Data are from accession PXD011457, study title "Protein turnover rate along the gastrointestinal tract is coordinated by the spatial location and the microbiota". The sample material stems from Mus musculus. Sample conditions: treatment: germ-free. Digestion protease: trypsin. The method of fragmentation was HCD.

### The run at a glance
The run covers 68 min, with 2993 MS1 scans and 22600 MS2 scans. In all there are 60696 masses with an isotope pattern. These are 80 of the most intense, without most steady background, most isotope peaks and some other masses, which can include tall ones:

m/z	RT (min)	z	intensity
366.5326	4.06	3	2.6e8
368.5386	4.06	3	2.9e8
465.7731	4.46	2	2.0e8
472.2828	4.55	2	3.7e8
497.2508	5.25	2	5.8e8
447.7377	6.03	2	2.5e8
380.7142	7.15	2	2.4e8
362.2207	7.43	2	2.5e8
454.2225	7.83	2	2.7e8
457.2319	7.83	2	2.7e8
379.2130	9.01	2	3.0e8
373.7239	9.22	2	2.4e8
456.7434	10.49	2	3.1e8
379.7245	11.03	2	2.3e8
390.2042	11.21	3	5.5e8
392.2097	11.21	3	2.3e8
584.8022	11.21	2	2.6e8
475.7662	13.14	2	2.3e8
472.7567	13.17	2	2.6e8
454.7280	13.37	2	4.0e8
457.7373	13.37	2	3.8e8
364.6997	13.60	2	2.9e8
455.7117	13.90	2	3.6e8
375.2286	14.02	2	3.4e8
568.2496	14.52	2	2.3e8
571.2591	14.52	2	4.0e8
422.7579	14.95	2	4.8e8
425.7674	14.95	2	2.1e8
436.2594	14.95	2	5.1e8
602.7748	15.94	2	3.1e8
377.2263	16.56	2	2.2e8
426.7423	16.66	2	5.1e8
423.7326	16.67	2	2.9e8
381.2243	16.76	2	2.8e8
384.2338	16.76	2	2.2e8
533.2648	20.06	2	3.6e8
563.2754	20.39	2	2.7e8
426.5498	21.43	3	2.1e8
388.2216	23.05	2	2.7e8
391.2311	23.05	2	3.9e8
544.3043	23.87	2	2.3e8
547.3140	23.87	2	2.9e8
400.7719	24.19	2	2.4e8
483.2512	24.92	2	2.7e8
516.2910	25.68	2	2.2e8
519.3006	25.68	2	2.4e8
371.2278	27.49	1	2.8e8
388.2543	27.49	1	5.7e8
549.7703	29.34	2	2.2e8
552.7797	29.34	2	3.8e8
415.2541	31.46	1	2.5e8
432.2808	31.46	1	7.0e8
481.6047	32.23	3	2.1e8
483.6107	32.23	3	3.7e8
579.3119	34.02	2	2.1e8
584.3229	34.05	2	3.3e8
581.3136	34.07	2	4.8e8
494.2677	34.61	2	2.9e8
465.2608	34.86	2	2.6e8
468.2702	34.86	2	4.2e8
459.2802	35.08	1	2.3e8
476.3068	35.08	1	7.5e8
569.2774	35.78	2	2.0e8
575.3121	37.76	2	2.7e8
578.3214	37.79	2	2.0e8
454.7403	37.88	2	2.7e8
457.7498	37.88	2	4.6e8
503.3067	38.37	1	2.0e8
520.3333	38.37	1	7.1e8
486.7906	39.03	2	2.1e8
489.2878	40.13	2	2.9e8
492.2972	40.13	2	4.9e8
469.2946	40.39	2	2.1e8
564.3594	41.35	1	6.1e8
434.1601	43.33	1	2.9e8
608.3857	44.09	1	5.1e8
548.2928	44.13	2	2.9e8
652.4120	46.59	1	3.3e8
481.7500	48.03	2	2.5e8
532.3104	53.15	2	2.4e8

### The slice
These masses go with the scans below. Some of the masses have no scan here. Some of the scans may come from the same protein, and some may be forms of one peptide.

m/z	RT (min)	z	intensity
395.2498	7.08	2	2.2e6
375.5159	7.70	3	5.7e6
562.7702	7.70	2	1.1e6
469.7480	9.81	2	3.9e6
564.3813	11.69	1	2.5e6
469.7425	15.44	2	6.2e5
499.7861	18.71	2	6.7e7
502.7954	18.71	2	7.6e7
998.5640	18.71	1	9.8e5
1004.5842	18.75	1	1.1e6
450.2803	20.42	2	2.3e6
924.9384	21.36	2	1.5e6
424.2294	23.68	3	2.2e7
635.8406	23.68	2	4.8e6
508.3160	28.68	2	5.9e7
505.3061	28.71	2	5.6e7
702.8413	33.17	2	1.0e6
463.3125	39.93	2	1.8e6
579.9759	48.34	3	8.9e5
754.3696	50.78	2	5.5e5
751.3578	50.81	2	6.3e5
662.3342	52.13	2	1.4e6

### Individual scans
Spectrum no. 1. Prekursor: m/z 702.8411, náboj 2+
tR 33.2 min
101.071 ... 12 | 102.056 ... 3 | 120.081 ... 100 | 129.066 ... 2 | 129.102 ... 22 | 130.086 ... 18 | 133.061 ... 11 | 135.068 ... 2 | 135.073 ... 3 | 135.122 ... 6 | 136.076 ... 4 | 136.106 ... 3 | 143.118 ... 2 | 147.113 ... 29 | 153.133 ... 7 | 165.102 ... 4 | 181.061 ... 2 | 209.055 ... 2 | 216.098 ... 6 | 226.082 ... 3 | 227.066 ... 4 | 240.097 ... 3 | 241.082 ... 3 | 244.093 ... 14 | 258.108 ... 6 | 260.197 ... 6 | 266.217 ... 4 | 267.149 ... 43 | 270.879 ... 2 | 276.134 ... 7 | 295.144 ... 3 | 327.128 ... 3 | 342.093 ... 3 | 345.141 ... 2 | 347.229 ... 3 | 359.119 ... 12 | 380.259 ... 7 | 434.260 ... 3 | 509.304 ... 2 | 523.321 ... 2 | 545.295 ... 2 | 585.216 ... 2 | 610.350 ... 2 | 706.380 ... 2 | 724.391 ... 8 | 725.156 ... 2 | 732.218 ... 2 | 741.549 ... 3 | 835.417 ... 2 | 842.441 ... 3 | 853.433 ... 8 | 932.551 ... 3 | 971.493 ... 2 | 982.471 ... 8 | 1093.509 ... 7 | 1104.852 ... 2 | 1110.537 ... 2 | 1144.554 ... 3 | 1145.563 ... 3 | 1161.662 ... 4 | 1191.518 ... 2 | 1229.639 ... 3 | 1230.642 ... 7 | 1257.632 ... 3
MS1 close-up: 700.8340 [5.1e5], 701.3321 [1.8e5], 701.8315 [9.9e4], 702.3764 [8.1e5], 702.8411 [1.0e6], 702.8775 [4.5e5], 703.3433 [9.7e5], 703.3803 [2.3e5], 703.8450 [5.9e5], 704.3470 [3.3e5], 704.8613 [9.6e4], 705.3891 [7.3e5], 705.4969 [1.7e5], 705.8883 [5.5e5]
ID: FFQEENTENLK[+6.0201]
How sure: 99%
Fragment matches: imm(Q) = 101.071, imm(E) = 102.056, imm(F) = 120.081, y1-H2O = 135.122, y1-NH3 = 136.106, y1 = 153.133, internal NT = 216.098, internal EN-H2O = 226.082, internal QE-H2O = 240.097, internal EN = 244.093, internal QE = 258.108, y2 = 266.217, a2 = 267.149, internal FQ = 276.134, b2 = 295.144, internal ENT-H2O = 327.128, internal ENT = 345.141, y3 = 380.259, y4 = 509.304, y5 = 610.350, y6-H2O = 706.380, y6 = 724.391, y7-H2O = 835.417, y7 = 853.433, y8 = 982.471, y9-NH3 = 1093.509, y9 = 1110.537

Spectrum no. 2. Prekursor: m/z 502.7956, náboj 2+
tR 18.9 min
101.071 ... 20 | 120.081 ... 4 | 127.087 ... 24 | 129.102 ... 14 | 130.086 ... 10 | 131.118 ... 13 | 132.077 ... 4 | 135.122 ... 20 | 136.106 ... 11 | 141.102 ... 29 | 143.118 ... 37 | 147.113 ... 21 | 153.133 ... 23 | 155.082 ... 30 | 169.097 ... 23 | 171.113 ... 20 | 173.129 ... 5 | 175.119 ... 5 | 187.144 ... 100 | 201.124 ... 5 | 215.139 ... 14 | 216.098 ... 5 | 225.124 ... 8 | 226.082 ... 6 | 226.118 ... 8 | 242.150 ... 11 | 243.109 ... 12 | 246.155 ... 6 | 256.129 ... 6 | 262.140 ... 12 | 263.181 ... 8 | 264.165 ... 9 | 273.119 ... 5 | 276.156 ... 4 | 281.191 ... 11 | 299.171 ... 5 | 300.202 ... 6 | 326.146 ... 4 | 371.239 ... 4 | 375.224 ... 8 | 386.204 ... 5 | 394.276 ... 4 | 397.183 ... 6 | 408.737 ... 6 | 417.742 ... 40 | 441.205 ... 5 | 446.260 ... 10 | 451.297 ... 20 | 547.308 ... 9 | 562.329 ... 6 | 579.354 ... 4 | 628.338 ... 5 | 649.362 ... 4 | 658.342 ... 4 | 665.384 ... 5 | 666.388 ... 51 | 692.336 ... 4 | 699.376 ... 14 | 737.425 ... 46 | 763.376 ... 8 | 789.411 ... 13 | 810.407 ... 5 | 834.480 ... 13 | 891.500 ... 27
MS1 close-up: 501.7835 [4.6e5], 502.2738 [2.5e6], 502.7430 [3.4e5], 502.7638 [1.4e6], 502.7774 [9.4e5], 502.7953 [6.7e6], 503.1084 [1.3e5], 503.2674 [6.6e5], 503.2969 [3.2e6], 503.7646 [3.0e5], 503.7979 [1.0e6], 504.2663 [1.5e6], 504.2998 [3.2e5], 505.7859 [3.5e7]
ID: IGPASQGLQK[+6.0201]
How sure: 99%
Fragment matches: imm(Q) = 101.071, y1-H2O = 135.122, y1-NH3 = 136.106, a2 = 143.118, y1 = 153.133, b2 = 171.113, internal GPA = 226.118, internal PAS = 256.129, y2-H2O = 263.181, y2-NH3 = 264.165, internal SQG = 273.119, y2 = 281.191, internal QGL = 299.171, internal SQGL = 386.204, y3 = 394.276, y8-H2O²⁺ = 408.737, y8²⁺ = 417.742, y4 = 451.297, y5-NH3 = 562.329, y5 = 579.354, y6-NH3 = 649.362, y6 = 666.388, y7 = 737.425, y8 = 834.480, y9 = 891.500

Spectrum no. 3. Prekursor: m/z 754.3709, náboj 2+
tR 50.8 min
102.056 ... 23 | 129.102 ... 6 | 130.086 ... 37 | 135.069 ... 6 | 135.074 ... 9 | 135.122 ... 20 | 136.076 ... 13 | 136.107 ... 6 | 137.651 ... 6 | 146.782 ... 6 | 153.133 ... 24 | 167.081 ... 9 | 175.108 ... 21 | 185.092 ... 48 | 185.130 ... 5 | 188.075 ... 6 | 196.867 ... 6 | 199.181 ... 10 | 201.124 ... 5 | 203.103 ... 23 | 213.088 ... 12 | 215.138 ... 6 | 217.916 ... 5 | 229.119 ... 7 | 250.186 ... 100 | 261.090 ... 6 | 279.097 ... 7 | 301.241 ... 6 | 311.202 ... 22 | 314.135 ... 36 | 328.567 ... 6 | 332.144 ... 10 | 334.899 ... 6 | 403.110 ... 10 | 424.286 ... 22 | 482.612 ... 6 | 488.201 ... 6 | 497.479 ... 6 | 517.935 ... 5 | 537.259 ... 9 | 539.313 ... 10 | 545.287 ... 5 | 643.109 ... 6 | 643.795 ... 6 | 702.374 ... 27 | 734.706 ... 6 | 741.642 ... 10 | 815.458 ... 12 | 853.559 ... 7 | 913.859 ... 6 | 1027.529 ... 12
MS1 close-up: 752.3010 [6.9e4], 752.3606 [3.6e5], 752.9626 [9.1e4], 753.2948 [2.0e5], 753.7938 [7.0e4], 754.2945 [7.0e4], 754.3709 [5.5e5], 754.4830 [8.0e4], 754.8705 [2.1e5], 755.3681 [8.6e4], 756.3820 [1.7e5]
ID: TTEMETIYDLGTK[+6.0201]
How sure: 99%
Fragment matches: imm(E) = 102.056, y1-H2O = 135.122, imm(Y) = 136.076, y1-NH3 = 136.107, y1 = 153.133, a2 = 175.108, b2-H2O = 185.092, internal DL-CO = 201.124, b2 = 203.103, internal TI = 215.138, internal DL = 229.119, internal EM = 261.090, internal YD = 279.097, y3 = 311.202, b3-H2O = 314.135, b3 = 332.144, y4 = 424.286, y5 = 539.313, y6 = 702.374, y7 = 815.458, y9-H2O = 1027.529

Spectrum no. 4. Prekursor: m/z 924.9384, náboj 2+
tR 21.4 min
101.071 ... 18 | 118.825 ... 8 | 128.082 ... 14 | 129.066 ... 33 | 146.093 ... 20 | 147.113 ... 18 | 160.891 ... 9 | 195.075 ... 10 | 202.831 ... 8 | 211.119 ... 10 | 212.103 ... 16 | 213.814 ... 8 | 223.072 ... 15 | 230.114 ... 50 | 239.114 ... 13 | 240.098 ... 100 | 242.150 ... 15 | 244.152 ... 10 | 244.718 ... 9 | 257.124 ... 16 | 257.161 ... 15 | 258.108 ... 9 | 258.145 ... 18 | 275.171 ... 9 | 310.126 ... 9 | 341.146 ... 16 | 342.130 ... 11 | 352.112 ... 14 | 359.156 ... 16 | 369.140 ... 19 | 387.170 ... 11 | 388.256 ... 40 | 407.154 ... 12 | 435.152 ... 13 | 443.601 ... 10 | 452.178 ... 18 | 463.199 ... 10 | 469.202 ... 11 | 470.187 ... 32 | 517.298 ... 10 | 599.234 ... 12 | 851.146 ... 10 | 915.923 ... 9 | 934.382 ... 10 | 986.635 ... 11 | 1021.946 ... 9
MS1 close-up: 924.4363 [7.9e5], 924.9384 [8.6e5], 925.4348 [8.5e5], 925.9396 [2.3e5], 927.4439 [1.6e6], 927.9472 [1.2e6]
ID: unassigned

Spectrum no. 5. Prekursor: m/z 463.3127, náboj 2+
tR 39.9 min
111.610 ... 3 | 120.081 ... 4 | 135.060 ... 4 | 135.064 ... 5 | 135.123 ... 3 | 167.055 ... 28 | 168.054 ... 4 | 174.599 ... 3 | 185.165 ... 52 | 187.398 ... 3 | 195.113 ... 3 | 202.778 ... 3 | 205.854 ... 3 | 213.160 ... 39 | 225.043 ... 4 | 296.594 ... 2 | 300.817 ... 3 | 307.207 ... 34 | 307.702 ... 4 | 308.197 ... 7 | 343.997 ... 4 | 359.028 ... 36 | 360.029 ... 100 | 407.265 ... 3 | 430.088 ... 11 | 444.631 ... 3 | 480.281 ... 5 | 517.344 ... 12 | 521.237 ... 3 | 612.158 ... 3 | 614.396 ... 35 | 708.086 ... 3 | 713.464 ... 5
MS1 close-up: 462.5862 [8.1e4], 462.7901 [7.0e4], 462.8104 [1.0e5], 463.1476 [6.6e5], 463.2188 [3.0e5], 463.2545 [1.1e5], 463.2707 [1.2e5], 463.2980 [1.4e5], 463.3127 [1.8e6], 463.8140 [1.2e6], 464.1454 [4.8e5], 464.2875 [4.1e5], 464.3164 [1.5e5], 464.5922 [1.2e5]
ID: IVVPPLPGK[+6.0201]
How sure: 99%
Fragment matches: y1-H2O = 135.123, a2 = 185.165, internal PP = 195.113, b2 = 213.160, y3 = 307.207, y6²⁺ = 307.702, internal PPL = 308.197, internal VPPL = 407.265, y5 = 517.344, y6 = 614.396, y7 = 713.464

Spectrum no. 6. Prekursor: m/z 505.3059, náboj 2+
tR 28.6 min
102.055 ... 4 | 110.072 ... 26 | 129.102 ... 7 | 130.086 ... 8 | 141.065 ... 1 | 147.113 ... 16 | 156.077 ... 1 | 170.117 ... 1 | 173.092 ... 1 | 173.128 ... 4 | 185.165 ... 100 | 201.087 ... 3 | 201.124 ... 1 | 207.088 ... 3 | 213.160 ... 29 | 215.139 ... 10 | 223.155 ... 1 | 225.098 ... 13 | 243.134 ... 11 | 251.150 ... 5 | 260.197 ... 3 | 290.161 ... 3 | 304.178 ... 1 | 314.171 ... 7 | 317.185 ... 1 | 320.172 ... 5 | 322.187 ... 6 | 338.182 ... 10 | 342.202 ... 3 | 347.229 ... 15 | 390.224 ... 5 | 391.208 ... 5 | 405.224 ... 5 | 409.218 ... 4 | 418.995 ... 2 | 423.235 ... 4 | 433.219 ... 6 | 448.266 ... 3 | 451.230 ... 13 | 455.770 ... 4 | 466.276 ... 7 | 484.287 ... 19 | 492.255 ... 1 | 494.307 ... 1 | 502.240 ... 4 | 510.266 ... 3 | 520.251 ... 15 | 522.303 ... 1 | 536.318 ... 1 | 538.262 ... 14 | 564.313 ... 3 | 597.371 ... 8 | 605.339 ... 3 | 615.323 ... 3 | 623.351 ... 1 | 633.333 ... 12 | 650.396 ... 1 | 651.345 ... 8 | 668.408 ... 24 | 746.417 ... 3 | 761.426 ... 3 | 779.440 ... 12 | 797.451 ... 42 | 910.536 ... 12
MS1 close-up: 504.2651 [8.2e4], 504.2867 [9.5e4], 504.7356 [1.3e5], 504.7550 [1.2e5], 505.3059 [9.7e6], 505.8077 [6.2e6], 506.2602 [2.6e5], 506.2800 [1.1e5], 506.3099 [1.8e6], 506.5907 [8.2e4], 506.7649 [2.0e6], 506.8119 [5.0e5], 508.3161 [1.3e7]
ID: VLEALHSIK
How sure: 99%
Fragment matches: imm(E) = 102.055, imm(H) = 110.072, y1-H2O = 129.102, y1-NH3 = 130.086, y1 = 147.113, internal EA-CO = 173.092, internal SI-CO = 173.128, a2 = 185.165, internal EA = 201.087, internal SI = 201.124, internal HS-H2O = 207.088, b2 = 213.160, internal LE-CO = 215.139, internal LH-CO = 223.155, internal HS = 225.098, internal LE = 243.134, internal LH = 251.150, y2 = 260.197, internal LEA = 314.171, internal LHS-H2O = 320.172, internal ALH = 322.187, internal LHS = 338.182, b3 = 342.202, y3 = 347.229, y7-H2O²⁺ = 390.224, internal ALHS = 409.218, internal EALH = 451.230, y8²⁺ = 455.770, y4-H2O = 466.276, y4 = 484.287, y5 = 597.371, y6-H2O = 650.396, y6 = 668.408, y7-H2O = 779.440, y7 = 797.451, y8 = 910.536

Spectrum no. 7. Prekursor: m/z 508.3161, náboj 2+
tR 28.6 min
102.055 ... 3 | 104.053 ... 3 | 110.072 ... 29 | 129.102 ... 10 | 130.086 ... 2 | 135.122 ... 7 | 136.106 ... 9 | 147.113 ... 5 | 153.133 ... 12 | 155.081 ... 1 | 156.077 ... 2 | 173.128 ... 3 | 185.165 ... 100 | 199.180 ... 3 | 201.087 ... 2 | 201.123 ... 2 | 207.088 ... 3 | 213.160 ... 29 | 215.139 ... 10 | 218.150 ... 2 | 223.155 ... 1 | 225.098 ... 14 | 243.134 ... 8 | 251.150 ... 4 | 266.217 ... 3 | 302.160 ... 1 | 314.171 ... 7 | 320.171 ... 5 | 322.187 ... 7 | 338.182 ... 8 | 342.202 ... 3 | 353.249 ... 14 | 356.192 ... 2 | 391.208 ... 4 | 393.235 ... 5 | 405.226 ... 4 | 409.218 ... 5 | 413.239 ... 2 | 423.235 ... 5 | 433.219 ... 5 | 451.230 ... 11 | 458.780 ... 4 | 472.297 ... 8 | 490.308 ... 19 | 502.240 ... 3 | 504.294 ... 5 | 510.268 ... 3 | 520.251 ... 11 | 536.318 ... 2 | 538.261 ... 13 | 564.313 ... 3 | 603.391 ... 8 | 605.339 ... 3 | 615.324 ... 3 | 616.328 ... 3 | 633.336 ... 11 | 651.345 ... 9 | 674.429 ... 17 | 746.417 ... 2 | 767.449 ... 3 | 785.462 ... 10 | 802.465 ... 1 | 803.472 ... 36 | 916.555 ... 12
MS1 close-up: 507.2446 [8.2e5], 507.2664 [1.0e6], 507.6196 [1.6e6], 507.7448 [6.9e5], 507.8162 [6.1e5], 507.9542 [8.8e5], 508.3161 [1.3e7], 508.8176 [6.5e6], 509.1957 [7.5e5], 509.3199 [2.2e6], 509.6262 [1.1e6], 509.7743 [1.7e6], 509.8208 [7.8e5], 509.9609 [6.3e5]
Against scan 6, the neutral mass is about 6.02 Da heavier. Shared peaks include that scan's b2 and b3. Moved by the same mass: scan 6's y1 to 153.133, y2 to 266.217, y3 to 353.249, y4 to 490.308, y5 to 603.391.
ID: VLEALHSIK[+6.0201]
How sure: 99%
Fragment matches: imm(E) = 102.055, imm(H) = 110.072, y1-H2O = 135.122, y1-NH3 = 136.106, y1 = 153.133, internal SI-CO = 173.128, a2 = 185.165, internal EA = 201.087, internal SI = 201.123, internal HS-H2O = 207.088, b2 = 213.160, internal LE-CO = 215.139, internal LH-CO = 223.155, internal HS = 225.098, internal LE = 243.134, internal LH = 251.150, y2 = 266.217, internal LEA = 314.171, internal LHS-H2O = 320.171, internal ALH = 322.187, internal LHS = 338.182, b3 = 342.202, y3 = 353.249, y7-H2O²⁺ = 393.235, internal ALHS = 409.218, b4 = 413.239, internal EALH = 451.230, y8²⁺ = 458.780, y4-H2O = 472.297, y4 = 490.308, y5 = 603.391, y6 = 674.429, y7-H2O = 785.462, y7 = 803.472, y8 = 916.555

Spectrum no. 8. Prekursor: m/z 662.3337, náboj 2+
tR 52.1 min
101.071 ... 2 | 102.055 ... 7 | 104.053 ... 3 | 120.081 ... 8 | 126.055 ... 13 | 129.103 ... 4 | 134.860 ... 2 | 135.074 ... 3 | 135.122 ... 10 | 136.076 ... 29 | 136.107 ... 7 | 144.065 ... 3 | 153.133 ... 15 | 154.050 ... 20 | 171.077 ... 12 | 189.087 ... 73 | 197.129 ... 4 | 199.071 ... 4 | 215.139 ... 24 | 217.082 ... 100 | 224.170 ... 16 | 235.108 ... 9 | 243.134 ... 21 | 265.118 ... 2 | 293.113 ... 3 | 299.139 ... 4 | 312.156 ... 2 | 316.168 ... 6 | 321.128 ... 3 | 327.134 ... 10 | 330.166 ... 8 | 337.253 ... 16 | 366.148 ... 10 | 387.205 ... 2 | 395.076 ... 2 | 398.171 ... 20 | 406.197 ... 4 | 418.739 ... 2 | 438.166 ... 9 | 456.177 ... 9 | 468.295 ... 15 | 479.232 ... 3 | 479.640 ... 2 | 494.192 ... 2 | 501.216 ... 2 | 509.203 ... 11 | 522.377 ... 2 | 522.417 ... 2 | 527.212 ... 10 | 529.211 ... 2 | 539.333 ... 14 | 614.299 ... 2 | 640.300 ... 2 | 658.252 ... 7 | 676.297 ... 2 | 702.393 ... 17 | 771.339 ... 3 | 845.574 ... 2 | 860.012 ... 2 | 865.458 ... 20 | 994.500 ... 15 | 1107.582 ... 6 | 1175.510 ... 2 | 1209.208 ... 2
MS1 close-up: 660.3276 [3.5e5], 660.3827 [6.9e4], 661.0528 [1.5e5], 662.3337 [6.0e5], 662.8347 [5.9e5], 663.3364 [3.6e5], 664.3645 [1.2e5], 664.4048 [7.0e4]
ID: SEIEYYAMLAK[+6.0201]
How sure: 99%
Fragment matches: imm(E) = 102.055, imm(M) = 104.053, y1-H2O = 135.122, imm(Y) = 136.076, y1-NH3 = 136.107, y1 = 153.133, a2 = 189.087, b2-H2O = 199.071, internal EI-CO = 215.139, b2 = 217.082, y2 = 224.170, internal YA = 235.108, internal EI = 243.134, internal EY-CO = 265.118, internal EY = 293.113, internal YY-CO = 299.139, b3-H2O = 312.156, internal AML = 316.168, internal YY = 327.134, b3 = 330.166, y3 = 337.253, internal YAM = 366.148, internal AMLA = 387.205, internal YYA = 398.171, internal IEY = 406.197, internal EYY-H2O = 438.166, internal EYY = 456.177, y4 = 468.295, internal YAML = 479.232, internal EYYA = 527.212, internal YYAM = 529.211, y5 = 539.333, y6 = 702.393, y7 = 865.458, y8 = 994.500, y9 = 1107.582

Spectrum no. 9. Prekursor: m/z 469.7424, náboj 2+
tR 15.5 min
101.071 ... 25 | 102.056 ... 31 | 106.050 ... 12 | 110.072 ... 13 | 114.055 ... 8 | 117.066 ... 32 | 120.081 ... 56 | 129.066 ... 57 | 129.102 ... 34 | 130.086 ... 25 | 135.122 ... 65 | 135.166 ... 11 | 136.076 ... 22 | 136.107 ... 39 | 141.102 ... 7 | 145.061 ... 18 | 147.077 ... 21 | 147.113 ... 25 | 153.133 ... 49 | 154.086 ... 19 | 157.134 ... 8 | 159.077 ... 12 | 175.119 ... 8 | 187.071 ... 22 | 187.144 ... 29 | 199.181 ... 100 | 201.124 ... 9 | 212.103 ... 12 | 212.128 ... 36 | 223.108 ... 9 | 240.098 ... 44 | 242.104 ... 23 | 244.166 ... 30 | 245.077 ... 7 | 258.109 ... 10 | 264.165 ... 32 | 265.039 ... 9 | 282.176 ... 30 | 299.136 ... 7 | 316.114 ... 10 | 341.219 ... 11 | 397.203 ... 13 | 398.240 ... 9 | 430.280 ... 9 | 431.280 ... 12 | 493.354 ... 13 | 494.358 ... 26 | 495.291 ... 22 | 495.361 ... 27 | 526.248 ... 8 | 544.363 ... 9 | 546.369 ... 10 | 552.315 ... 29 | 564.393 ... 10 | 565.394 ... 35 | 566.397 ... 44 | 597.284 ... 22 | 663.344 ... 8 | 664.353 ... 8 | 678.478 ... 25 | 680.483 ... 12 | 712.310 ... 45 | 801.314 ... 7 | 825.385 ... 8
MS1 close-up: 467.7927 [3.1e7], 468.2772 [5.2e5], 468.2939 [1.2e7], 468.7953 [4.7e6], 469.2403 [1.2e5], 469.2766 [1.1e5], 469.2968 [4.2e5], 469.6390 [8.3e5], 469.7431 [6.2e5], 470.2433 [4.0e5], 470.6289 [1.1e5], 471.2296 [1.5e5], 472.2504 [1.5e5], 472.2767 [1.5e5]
ID: LIDAEDEK[+6.0201]
How sure: 99%
Fragment matches: imm(E) = 102.056, y1-H2O = 135.122, y1-NH3 = 136.107, y1 = 153.133, a2 = 199.181, y2-H2O = 264.165, y2 = 282.176, internal DAE = 316.114, y3 = 397.203, y4 = 526.248, y5 = 597.284, y6 = 712.310

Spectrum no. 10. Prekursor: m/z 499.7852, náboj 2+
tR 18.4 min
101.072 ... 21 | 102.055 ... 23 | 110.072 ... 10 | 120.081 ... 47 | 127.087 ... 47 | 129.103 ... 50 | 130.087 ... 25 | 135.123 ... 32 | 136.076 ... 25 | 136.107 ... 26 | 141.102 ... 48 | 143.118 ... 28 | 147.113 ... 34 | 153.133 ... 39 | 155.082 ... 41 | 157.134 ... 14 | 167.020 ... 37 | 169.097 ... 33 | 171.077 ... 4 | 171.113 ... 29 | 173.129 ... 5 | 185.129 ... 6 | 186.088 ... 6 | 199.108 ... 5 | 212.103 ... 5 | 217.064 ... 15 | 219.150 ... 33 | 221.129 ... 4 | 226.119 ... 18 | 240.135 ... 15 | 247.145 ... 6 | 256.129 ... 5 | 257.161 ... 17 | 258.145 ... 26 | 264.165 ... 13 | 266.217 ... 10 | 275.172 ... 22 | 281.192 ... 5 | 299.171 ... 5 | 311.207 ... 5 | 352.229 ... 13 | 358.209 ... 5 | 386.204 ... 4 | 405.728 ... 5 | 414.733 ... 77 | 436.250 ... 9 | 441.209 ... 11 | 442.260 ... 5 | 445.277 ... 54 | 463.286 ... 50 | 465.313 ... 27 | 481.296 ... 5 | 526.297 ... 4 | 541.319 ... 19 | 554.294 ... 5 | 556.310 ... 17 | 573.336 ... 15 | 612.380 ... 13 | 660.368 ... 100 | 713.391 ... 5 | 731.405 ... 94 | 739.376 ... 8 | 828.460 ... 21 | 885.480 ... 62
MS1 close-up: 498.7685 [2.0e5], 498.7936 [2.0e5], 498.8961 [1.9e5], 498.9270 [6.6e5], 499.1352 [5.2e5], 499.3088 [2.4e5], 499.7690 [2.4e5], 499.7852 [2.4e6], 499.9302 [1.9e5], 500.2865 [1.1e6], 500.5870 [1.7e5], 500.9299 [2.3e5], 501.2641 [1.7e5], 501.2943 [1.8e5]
Compared with scan 2, this peptide measures about 6.02 Da lighter. The peaks in common include scan 2's b2. Shifted by that mass: that scan's y1 to 147.113, y2 to 275.172, y4 to 445.277, y5 to 573.336, y6 to 660.368.
ID: IGPASQGLQK
How sure: 99%
Fragment matches: imm(Q) = 101.072, internal GP-CO = 127.087, y1-H2O = 129.103, y1-NH3 = 130.087, internal PA-CO = 141.102, a2 = 143.118, y1 = 147.113, internal GP = 155.082, internal PA = 169.097, b2 = 171.113, internal QG = 186.088, internal GPA = 226.119, internal PAS = 256.129, y2-H2O = 257.161, y2-NH3 = 258.145, y2 = 275.172, internal QGL = 299.171, internal SQGL = 386.204, y8-H2O²⁺ = 405.728, y8²⁺ = 414.733, internal PASQG = 441.209, y4 = 445.277, a6 = 526.297, b6 = 554.294, y5-NH3 = 556.310, y5 = 573.336, y6 = 660.368, y7-H2O = 713.391, y7 = 731.405, y8 = 828.460, y9 = 885.480

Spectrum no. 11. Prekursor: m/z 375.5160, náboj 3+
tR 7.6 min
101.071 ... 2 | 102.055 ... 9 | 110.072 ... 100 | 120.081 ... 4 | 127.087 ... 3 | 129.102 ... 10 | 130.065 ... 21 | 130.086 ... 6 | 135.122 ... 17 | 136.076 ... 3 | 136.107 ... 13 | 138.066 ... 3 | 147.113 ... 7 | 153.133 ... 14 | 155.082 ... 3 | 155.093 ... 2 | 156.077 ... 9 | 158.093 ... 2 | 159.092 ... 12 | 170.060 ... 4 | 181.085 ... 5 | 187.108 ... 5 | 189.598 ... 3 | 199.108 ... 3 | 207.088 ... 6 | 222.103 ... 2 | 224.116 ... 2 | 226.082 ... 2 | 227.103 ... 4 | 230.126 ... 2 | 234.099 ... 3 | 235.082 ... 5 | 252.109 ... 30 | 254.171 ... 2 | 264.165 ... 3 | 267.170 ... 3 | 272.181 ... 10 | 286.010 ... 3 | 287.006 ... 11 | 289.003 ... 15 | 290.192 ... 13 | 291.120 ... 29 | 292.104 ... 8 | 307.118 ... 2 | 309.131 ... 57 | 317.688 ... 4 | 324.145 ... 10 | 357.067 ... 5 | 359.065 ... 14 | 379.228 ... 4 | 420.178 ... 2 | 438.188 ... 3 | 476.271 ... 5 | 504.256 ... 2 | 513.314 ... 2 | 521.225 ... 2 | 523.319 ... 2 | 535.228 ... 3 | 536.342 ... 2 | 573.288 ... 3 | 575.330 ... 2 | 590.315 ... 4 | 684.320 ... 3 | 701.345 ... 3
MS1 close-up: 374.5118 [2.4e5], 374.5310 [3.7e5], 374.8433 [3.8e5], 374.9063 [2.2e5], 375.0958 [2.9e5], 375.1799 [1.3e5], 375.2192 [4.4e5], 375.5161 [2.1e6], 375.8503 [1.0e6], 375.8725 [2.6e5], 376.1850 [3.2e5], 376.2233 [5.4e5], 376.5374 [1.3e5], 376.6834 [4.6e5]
ID: HNGPENWHK[+6.0201]
How sure: 99%
Fragment matches: imm(E) = 102.055, imm(H) = 110.072, internal GP-CO = 127.087, y1-H2O = 135.122, y1-NH3 = 136.107, y1 = 153.133, internal GP = 155.082, imm(W) = 159.092, internal PE-CO = 199.108, a2 = 224.116, internal PE = 227.103, y3-NH3²⁺ = 230.126, b2-H2O = 234.099, b2-NH3 = 235.082, b2 = 252.109, y2-H2O = 272.181, y2 = 290.192, b3-H2O = 291.120, b3-NH3 = 292.104, b3 = 309.131, internal WH = 324.145, internal NWH = 438.188, y3 = 476.271, b5 = 535.228, y4-NH3 = 573.288, y4 = 590.315, y5-H2O = 701.345

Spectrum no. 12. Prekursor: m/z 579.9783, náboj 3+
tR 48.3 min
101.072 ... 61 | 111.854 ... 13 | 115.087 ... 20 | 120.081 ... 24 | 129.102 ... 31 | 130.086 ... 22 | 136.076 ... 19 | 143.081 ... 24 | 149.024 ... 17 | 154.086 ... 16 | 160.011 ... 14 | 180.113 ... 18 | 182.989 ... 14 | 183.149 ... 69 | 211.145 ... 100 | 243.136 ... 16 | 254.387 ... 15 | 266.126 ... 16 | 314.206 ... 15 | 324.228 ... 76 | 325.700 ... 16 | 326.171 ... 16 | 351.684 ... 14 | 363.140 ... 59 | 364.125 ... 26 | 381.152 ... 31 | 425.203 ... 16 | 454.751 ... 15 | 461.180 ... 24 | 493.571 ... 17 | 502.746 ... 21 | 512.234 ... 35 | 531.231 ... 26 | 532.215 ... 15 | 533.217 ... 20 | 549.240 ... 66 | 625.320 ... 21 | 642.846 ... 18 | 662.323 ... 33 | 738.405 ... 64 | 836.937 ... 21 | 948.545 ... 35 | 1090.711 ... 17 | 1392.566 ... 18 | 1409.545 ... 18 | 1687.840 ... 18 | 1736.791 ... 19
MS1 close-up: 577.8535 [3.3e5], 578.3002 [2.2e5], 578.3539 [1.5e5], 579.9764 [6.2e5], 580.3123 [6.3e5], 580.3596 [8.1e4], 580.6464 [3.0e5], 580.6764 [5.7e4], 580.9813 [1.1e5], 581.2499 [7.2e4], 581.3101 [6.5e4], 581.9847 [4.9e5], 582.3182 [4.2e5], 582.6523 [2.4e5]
ID: QHDPALQPLLISYDK
How sure: 99%
Fragment matches: a1 = 101.072, y1-H2O = 129.102, y1-NH3 = 130.086, imm(Y) = 136.076, internal PL-CO = 183.149, internal PL = 211.145, b2 = 266.126, internal LIS = 314.206, internal PLL = 324.228, b3-H2O = 363.140, b3-NH3 = 364.125, b3 = 381.152, y3 = 425.203, b4-NH3 = 461.180, y4 = 512.234, b5-H2O = 531.231, b5-NH3 = 532.215, b5 = 549.240, y5 = 625.320, b6 = 662.323, y6 = 738.405, y8 = 948.545

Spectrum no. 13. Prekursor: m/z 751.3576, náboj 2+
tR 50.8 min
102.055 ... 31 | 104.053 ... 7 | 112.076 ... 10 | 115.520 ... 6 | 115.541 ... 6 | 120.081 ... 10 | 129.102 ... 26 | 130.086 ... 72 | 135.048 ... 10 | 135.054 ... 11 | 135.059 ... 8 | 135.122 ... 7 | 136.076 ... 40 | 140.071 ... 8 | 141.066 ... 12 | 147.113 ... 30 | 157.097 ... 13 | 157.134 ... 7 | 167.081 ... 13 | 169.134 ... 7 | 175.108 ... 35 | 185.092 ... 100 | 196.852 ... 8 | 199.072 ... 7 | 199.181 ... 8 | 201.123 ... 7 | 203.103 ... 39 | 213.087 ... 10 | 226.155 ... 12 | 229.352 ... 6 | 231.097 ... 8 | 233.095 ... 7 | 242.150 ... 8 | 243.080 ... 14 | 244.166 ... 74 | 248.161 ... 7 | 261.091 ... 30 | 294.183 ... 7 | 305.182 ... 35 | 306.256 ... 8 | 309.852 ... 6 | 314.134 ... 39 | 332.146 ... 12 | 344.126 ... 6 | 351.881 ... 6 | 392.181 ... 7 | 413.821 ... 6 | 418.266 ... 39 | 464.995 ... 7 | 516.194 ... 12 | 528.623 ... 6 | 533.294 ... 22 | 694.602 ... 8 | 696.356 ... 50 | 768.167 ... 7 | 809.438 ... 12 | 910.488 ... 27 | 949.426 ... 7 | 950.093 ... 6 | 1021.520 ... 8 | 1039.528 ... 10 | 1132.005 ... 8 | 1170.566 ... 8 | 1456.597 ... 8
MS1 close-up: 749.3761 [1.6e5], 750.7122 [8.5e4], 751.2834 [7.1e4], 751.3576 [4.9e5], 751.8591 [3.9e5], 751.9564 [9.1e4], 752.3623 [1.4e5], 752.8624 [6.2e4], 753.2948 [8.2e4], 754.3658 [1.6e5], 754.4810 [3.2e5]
Relative to scan 3, the neutral mass is about 6.03 Da lighter. Recurring here: scan 3's b2 and b3. Shifted by that mass: scan 3's y3 to 305.182, y4 to 418.266, y5 to 533.294, y6 to 696.356, y7 to 809.438.
ID: TTEMETIYDLGTK
How sure: 99%
Fragment matches: imm(E) = 102.055, imm(M) = 104.053, y1-H2O = 129.102, y1-NH3 = 130.086, imm(Y) = 136.076, y1 = 147.113, a2 = 175.108, b2-H2O = 185.092, b2 = 203.103, internal TE-H2O = 213.087, internal TE = 231.097, internal EM-CO = 233.095, internal EM-H2O = 243.080, y2 = 248.161, internal EM = 261.091, y3 = 305.182, b3-H2O = 314.134, b3 = 332.146, internal IYD = 392.181, y4 = 418.266, y5 = 533.294, y6 = 696.356, y7 = 809.438, y8 = 910.488, y9-H2O = 1021.520, y9 = 1039.528, y10 = 1170.566

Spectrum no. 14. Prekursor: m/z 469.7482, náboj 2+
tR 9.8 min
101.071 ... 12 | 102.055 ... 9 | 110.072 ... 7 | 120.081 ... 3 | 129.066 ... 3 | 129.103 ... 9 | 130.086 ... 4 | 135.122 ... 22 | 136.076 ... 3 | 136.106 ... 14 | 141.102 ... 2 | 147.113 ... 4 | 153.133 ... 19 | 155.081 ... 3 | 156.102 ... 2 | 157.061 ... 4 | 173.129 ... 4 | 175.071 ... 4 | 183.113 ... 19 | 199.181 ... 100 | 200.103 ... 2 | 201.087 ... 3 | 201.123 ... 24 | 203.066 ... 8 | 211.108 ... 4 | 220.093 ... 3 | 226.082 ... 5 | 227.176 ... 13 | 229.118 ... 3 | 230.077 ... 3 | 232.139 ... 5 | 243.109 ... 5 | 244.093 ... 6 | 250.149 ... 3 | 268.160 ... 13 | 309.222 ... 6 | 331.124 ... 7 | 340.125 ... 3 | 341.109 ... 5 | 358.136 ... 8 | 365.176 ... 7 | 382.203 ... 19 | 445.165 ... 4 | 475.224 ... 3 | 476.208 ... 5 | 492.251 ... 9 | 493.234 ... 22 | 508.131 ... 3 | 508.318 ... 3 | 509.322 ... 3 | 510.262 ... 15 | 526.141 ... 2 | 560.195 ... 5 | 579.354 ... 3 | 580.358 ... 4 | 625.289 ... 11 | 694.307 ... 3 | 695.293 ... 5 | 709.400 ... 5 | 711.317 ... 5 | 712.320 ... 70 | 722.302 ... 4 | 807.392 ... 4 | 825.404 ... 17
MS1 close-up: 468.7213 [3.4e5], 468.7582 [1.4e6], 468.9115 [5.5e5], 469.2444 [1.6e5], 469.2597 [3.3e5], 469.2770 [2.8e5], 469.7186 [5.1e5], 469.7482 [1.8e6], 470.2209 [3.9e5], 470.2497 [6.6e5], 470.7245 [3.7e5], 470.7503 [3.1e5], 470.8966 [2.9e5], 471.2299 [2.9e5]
ID: LLSDQNDK[+6.0201]
How sure: 99%
Fragment matches: imm(Q) = 101.071, y1-H2O = 135.122, y1-NH3 = 136.106, y1 = 153.133, internal LS-CO = 173.129, internal SD-CO = 175.071, internal LS-H2O = 183.113, a2 = 199.181, internal LS = 201.123, internal SD = 203.066, b2 = 227.176, internal ND = 230.077, internal QN = 243.109, internal DQ = 244.093, y2-H2O = 250.149, y2 = 268.160, internal SDQ = 331.124, internal DQN = 358.136, y3-NH3 = 365.176, y3 = 382.203, internal SDQN = 445.165, y4-H2O = 492.251, y4-NH3 = 493.234, y4 = 510.262, y5 = 625.289, y6-H2O = 694.307, y6-NH3 = 695.293, y6 = 712.320, y7-H2O = 807.392, y7 = 825.404

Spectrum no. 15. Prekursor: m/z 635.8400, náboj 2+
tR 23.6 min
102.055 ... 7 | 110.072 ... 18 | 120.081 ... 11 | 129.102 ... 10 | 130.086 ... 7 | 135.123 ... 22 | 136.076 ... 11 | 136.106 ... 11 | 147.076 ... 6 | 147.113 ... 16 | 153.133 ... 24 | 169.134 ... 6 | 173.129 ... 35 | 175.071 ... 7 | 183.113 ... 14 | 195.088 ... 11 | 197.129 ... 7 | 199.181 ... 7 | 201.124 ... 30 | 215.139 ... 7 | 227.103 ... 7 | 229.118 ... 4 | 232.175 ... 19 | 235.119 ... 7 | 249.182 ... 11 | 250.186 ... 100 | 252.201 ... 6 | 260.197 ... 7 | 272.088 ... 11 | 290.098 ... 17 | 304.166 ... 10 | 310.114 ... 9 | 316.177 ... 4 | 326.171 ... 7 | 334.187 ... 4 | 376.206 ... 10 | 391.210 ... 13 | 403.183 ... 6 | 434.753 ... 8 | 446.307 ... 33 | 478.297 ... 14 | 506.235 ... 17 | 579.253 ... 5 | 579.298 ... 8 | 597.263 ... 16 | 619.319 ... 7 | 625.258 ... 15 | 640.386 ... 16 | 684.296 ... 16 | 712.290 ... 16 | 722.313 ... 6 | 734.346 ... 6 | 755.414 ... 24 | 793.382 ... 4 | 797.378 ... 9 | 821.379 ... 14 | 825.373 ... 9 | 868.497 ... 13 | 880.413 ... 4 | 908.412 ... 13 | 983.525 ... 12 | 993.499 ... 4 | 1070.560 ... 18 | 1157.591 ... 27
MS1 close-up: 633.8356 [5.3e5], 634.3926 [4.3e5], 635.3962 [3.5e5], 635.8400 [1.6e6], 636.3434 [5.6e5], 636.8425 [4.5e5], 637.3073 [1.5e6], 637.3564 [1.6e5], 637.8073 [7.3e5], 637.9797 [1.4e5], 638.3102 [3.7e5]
ID: ISSDLDGHPVPK[+6.0201]
How sure: 99%
Fragment matches: imm(H) = 110.072, y1-H2O = 135.123, y1-NH3 = 136.106, internal SS-CO = 147.076, y1 = 153.133, internal PV-CO = 169.134, a2 = 173.129, internal SS = 175.071, b2-H2O = 183.113, internal GH = 195.088, internal PV = 197.129, b2 = 201.124, internal DL = 229.118, y2-H2O = 232.175, internal HP = 235.119, y2 = 250.186, internal SSD-H2O = 272.088, internal SSD = 290.098, internal DGH = 310.114, internal HPV = 334.187, internal GHPV = 391.210, b4 = 403.183, y8²⁺ = 434.753, y4 = 446.307, y11²⁺ = 579.298, y6 = 640.386, y7 = 755.414, a8 = 797.378, b8 = 825.373, y8 = 868.497, y9 = 983.525, y10 = 1070.560, y11 = 1157.591

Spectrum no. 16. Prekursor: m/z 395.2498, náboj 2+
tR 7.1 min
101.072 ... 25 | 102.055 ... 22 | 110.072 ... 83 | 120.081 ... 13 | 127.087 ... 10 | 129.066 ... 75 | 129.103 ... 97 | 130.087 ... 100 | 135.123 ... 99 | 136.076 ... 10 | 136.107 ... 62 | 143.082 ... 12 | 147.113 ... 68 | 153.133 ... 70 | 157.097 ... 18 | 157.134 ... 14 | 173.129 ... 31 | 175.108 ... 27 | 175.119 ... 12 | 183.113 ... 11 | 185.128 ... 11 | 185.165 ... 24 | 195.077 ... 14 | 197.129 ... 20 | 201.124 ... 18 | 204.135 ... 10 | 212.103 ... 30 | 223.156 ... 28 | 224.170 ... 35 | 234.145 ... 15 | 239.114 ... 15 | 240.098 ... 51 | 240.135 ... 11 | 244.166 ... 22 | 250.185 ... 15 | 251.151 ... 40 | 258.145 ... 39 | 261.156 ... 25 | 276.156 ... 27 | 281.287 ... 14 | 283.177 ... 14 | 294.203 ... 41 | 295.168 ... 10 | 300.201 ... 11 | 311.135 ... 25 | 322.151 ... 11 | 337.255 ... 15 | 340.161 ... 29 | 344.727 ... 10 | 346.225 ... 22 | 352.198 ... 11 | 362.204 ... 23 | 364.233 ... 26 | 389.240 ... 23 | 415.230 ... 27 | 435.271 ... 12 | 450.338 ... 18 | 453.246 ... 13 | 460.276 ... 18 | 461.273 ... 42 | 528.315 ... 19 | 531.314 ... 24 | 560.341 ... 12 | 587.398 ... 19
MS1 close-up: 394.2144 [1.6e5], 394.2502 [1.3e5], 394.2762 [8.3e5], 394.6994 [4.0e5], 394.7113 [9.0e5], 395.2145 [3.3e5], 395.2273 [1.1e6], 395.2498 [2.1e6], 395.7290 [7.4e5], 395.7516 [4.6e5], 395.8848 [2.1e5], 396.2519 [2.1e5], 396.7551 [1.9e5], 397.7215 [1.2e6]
ID: TTHLIAK[+6.0201]
How sure: 98%
Fragment matches: imm(H) = 110.072, y1-H2O = 135.123, y1-NH3 = 136.107, y1 = 153.133, a2 = 175.108, y2 = 224.170, y5²⁺ = 294.203, b3-H2O = 322.151, y3 = 337.255, b3 = 340.161, y6²⁺ = 344.727, internal THL = 352.198, internal HLI = 364.233, internal HLIA = 435.271, y4 = 450.338, b4 = 453.246, y5 = 587.398

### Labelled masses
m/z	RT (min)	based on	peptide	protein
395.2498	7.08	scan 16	TTHLIAK[+6.0201]	Psmd12 (or a close relative)
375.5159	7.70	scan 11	HNGPENWHK[+6.0201]	Ca2
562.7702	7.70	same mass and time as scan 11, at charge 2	HNGPENWHK[+6.0201]	Ca2
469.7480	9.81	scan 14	LLSDQNDK[+6.0201]	Lmnb2
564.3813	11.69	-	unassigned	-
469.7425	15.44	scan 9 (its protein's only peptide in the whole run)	LIDAEDEK[+6.0201]	Rabgap1 (rests on one peptide)
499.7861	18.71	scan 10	IGPASQGLQK	Ca2
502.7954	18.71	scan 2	IGPASQGLQK[+6.0201]	Ca2
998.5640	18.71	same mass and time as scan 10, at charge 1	IGPASQGLQK	Ca2
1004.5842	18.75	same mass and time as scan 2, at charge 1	IGPASQGLQK[+6.0201]	Ca2
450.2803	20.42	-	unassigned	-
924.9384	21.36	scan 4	unassigned	-
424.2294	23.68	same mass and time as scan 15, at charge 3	ISSDLDGHPVPK[+6.0201]	Tkt
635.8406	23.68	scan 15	ISSDLDGHPVPK[+6.0201]	Tkt
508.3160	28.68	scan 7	VLEALHSIK[+6.0201]	Ca2
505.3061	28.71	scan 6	VLEALHSIK	Ca2
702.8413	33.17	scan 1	FFQEENTENLK[+6.0201]	Psmd12
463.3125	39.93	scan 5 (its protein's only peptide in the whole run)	IVVPPLPGK[+6.0201]	Snx12 (rests on one peptide)
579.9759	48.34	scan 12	QHDPALQPLLISYDK	Ca2
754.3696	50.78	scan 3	TTEMETIYDLGTK[+6.0201]	Ruvbl2
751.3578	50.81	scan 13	TTEMETIYDLGTK	Ruvbl2
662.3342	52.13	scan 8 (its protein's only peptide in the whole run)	SEIEYYAMLAK[+6.0201]	Rpl30 (rests on one peptide)

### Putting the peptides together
- Scans 1 and 16: 2 peptides of 26S proteasome non-ATPase regulatory subunit 12 (Psmd12, Q9D8W5). These scans cover residues 213-223 and 442-448 of its 456 residues. 1 of the peptides could also come from a close relative.
- Scans 2, 6, 7, 10, 11 and 12: 4 peptides of Carbonic anhydrase 2 (Ca2, P00920). These scans cover residues 10-18, 39-53 and 149-167 of its 260 residues.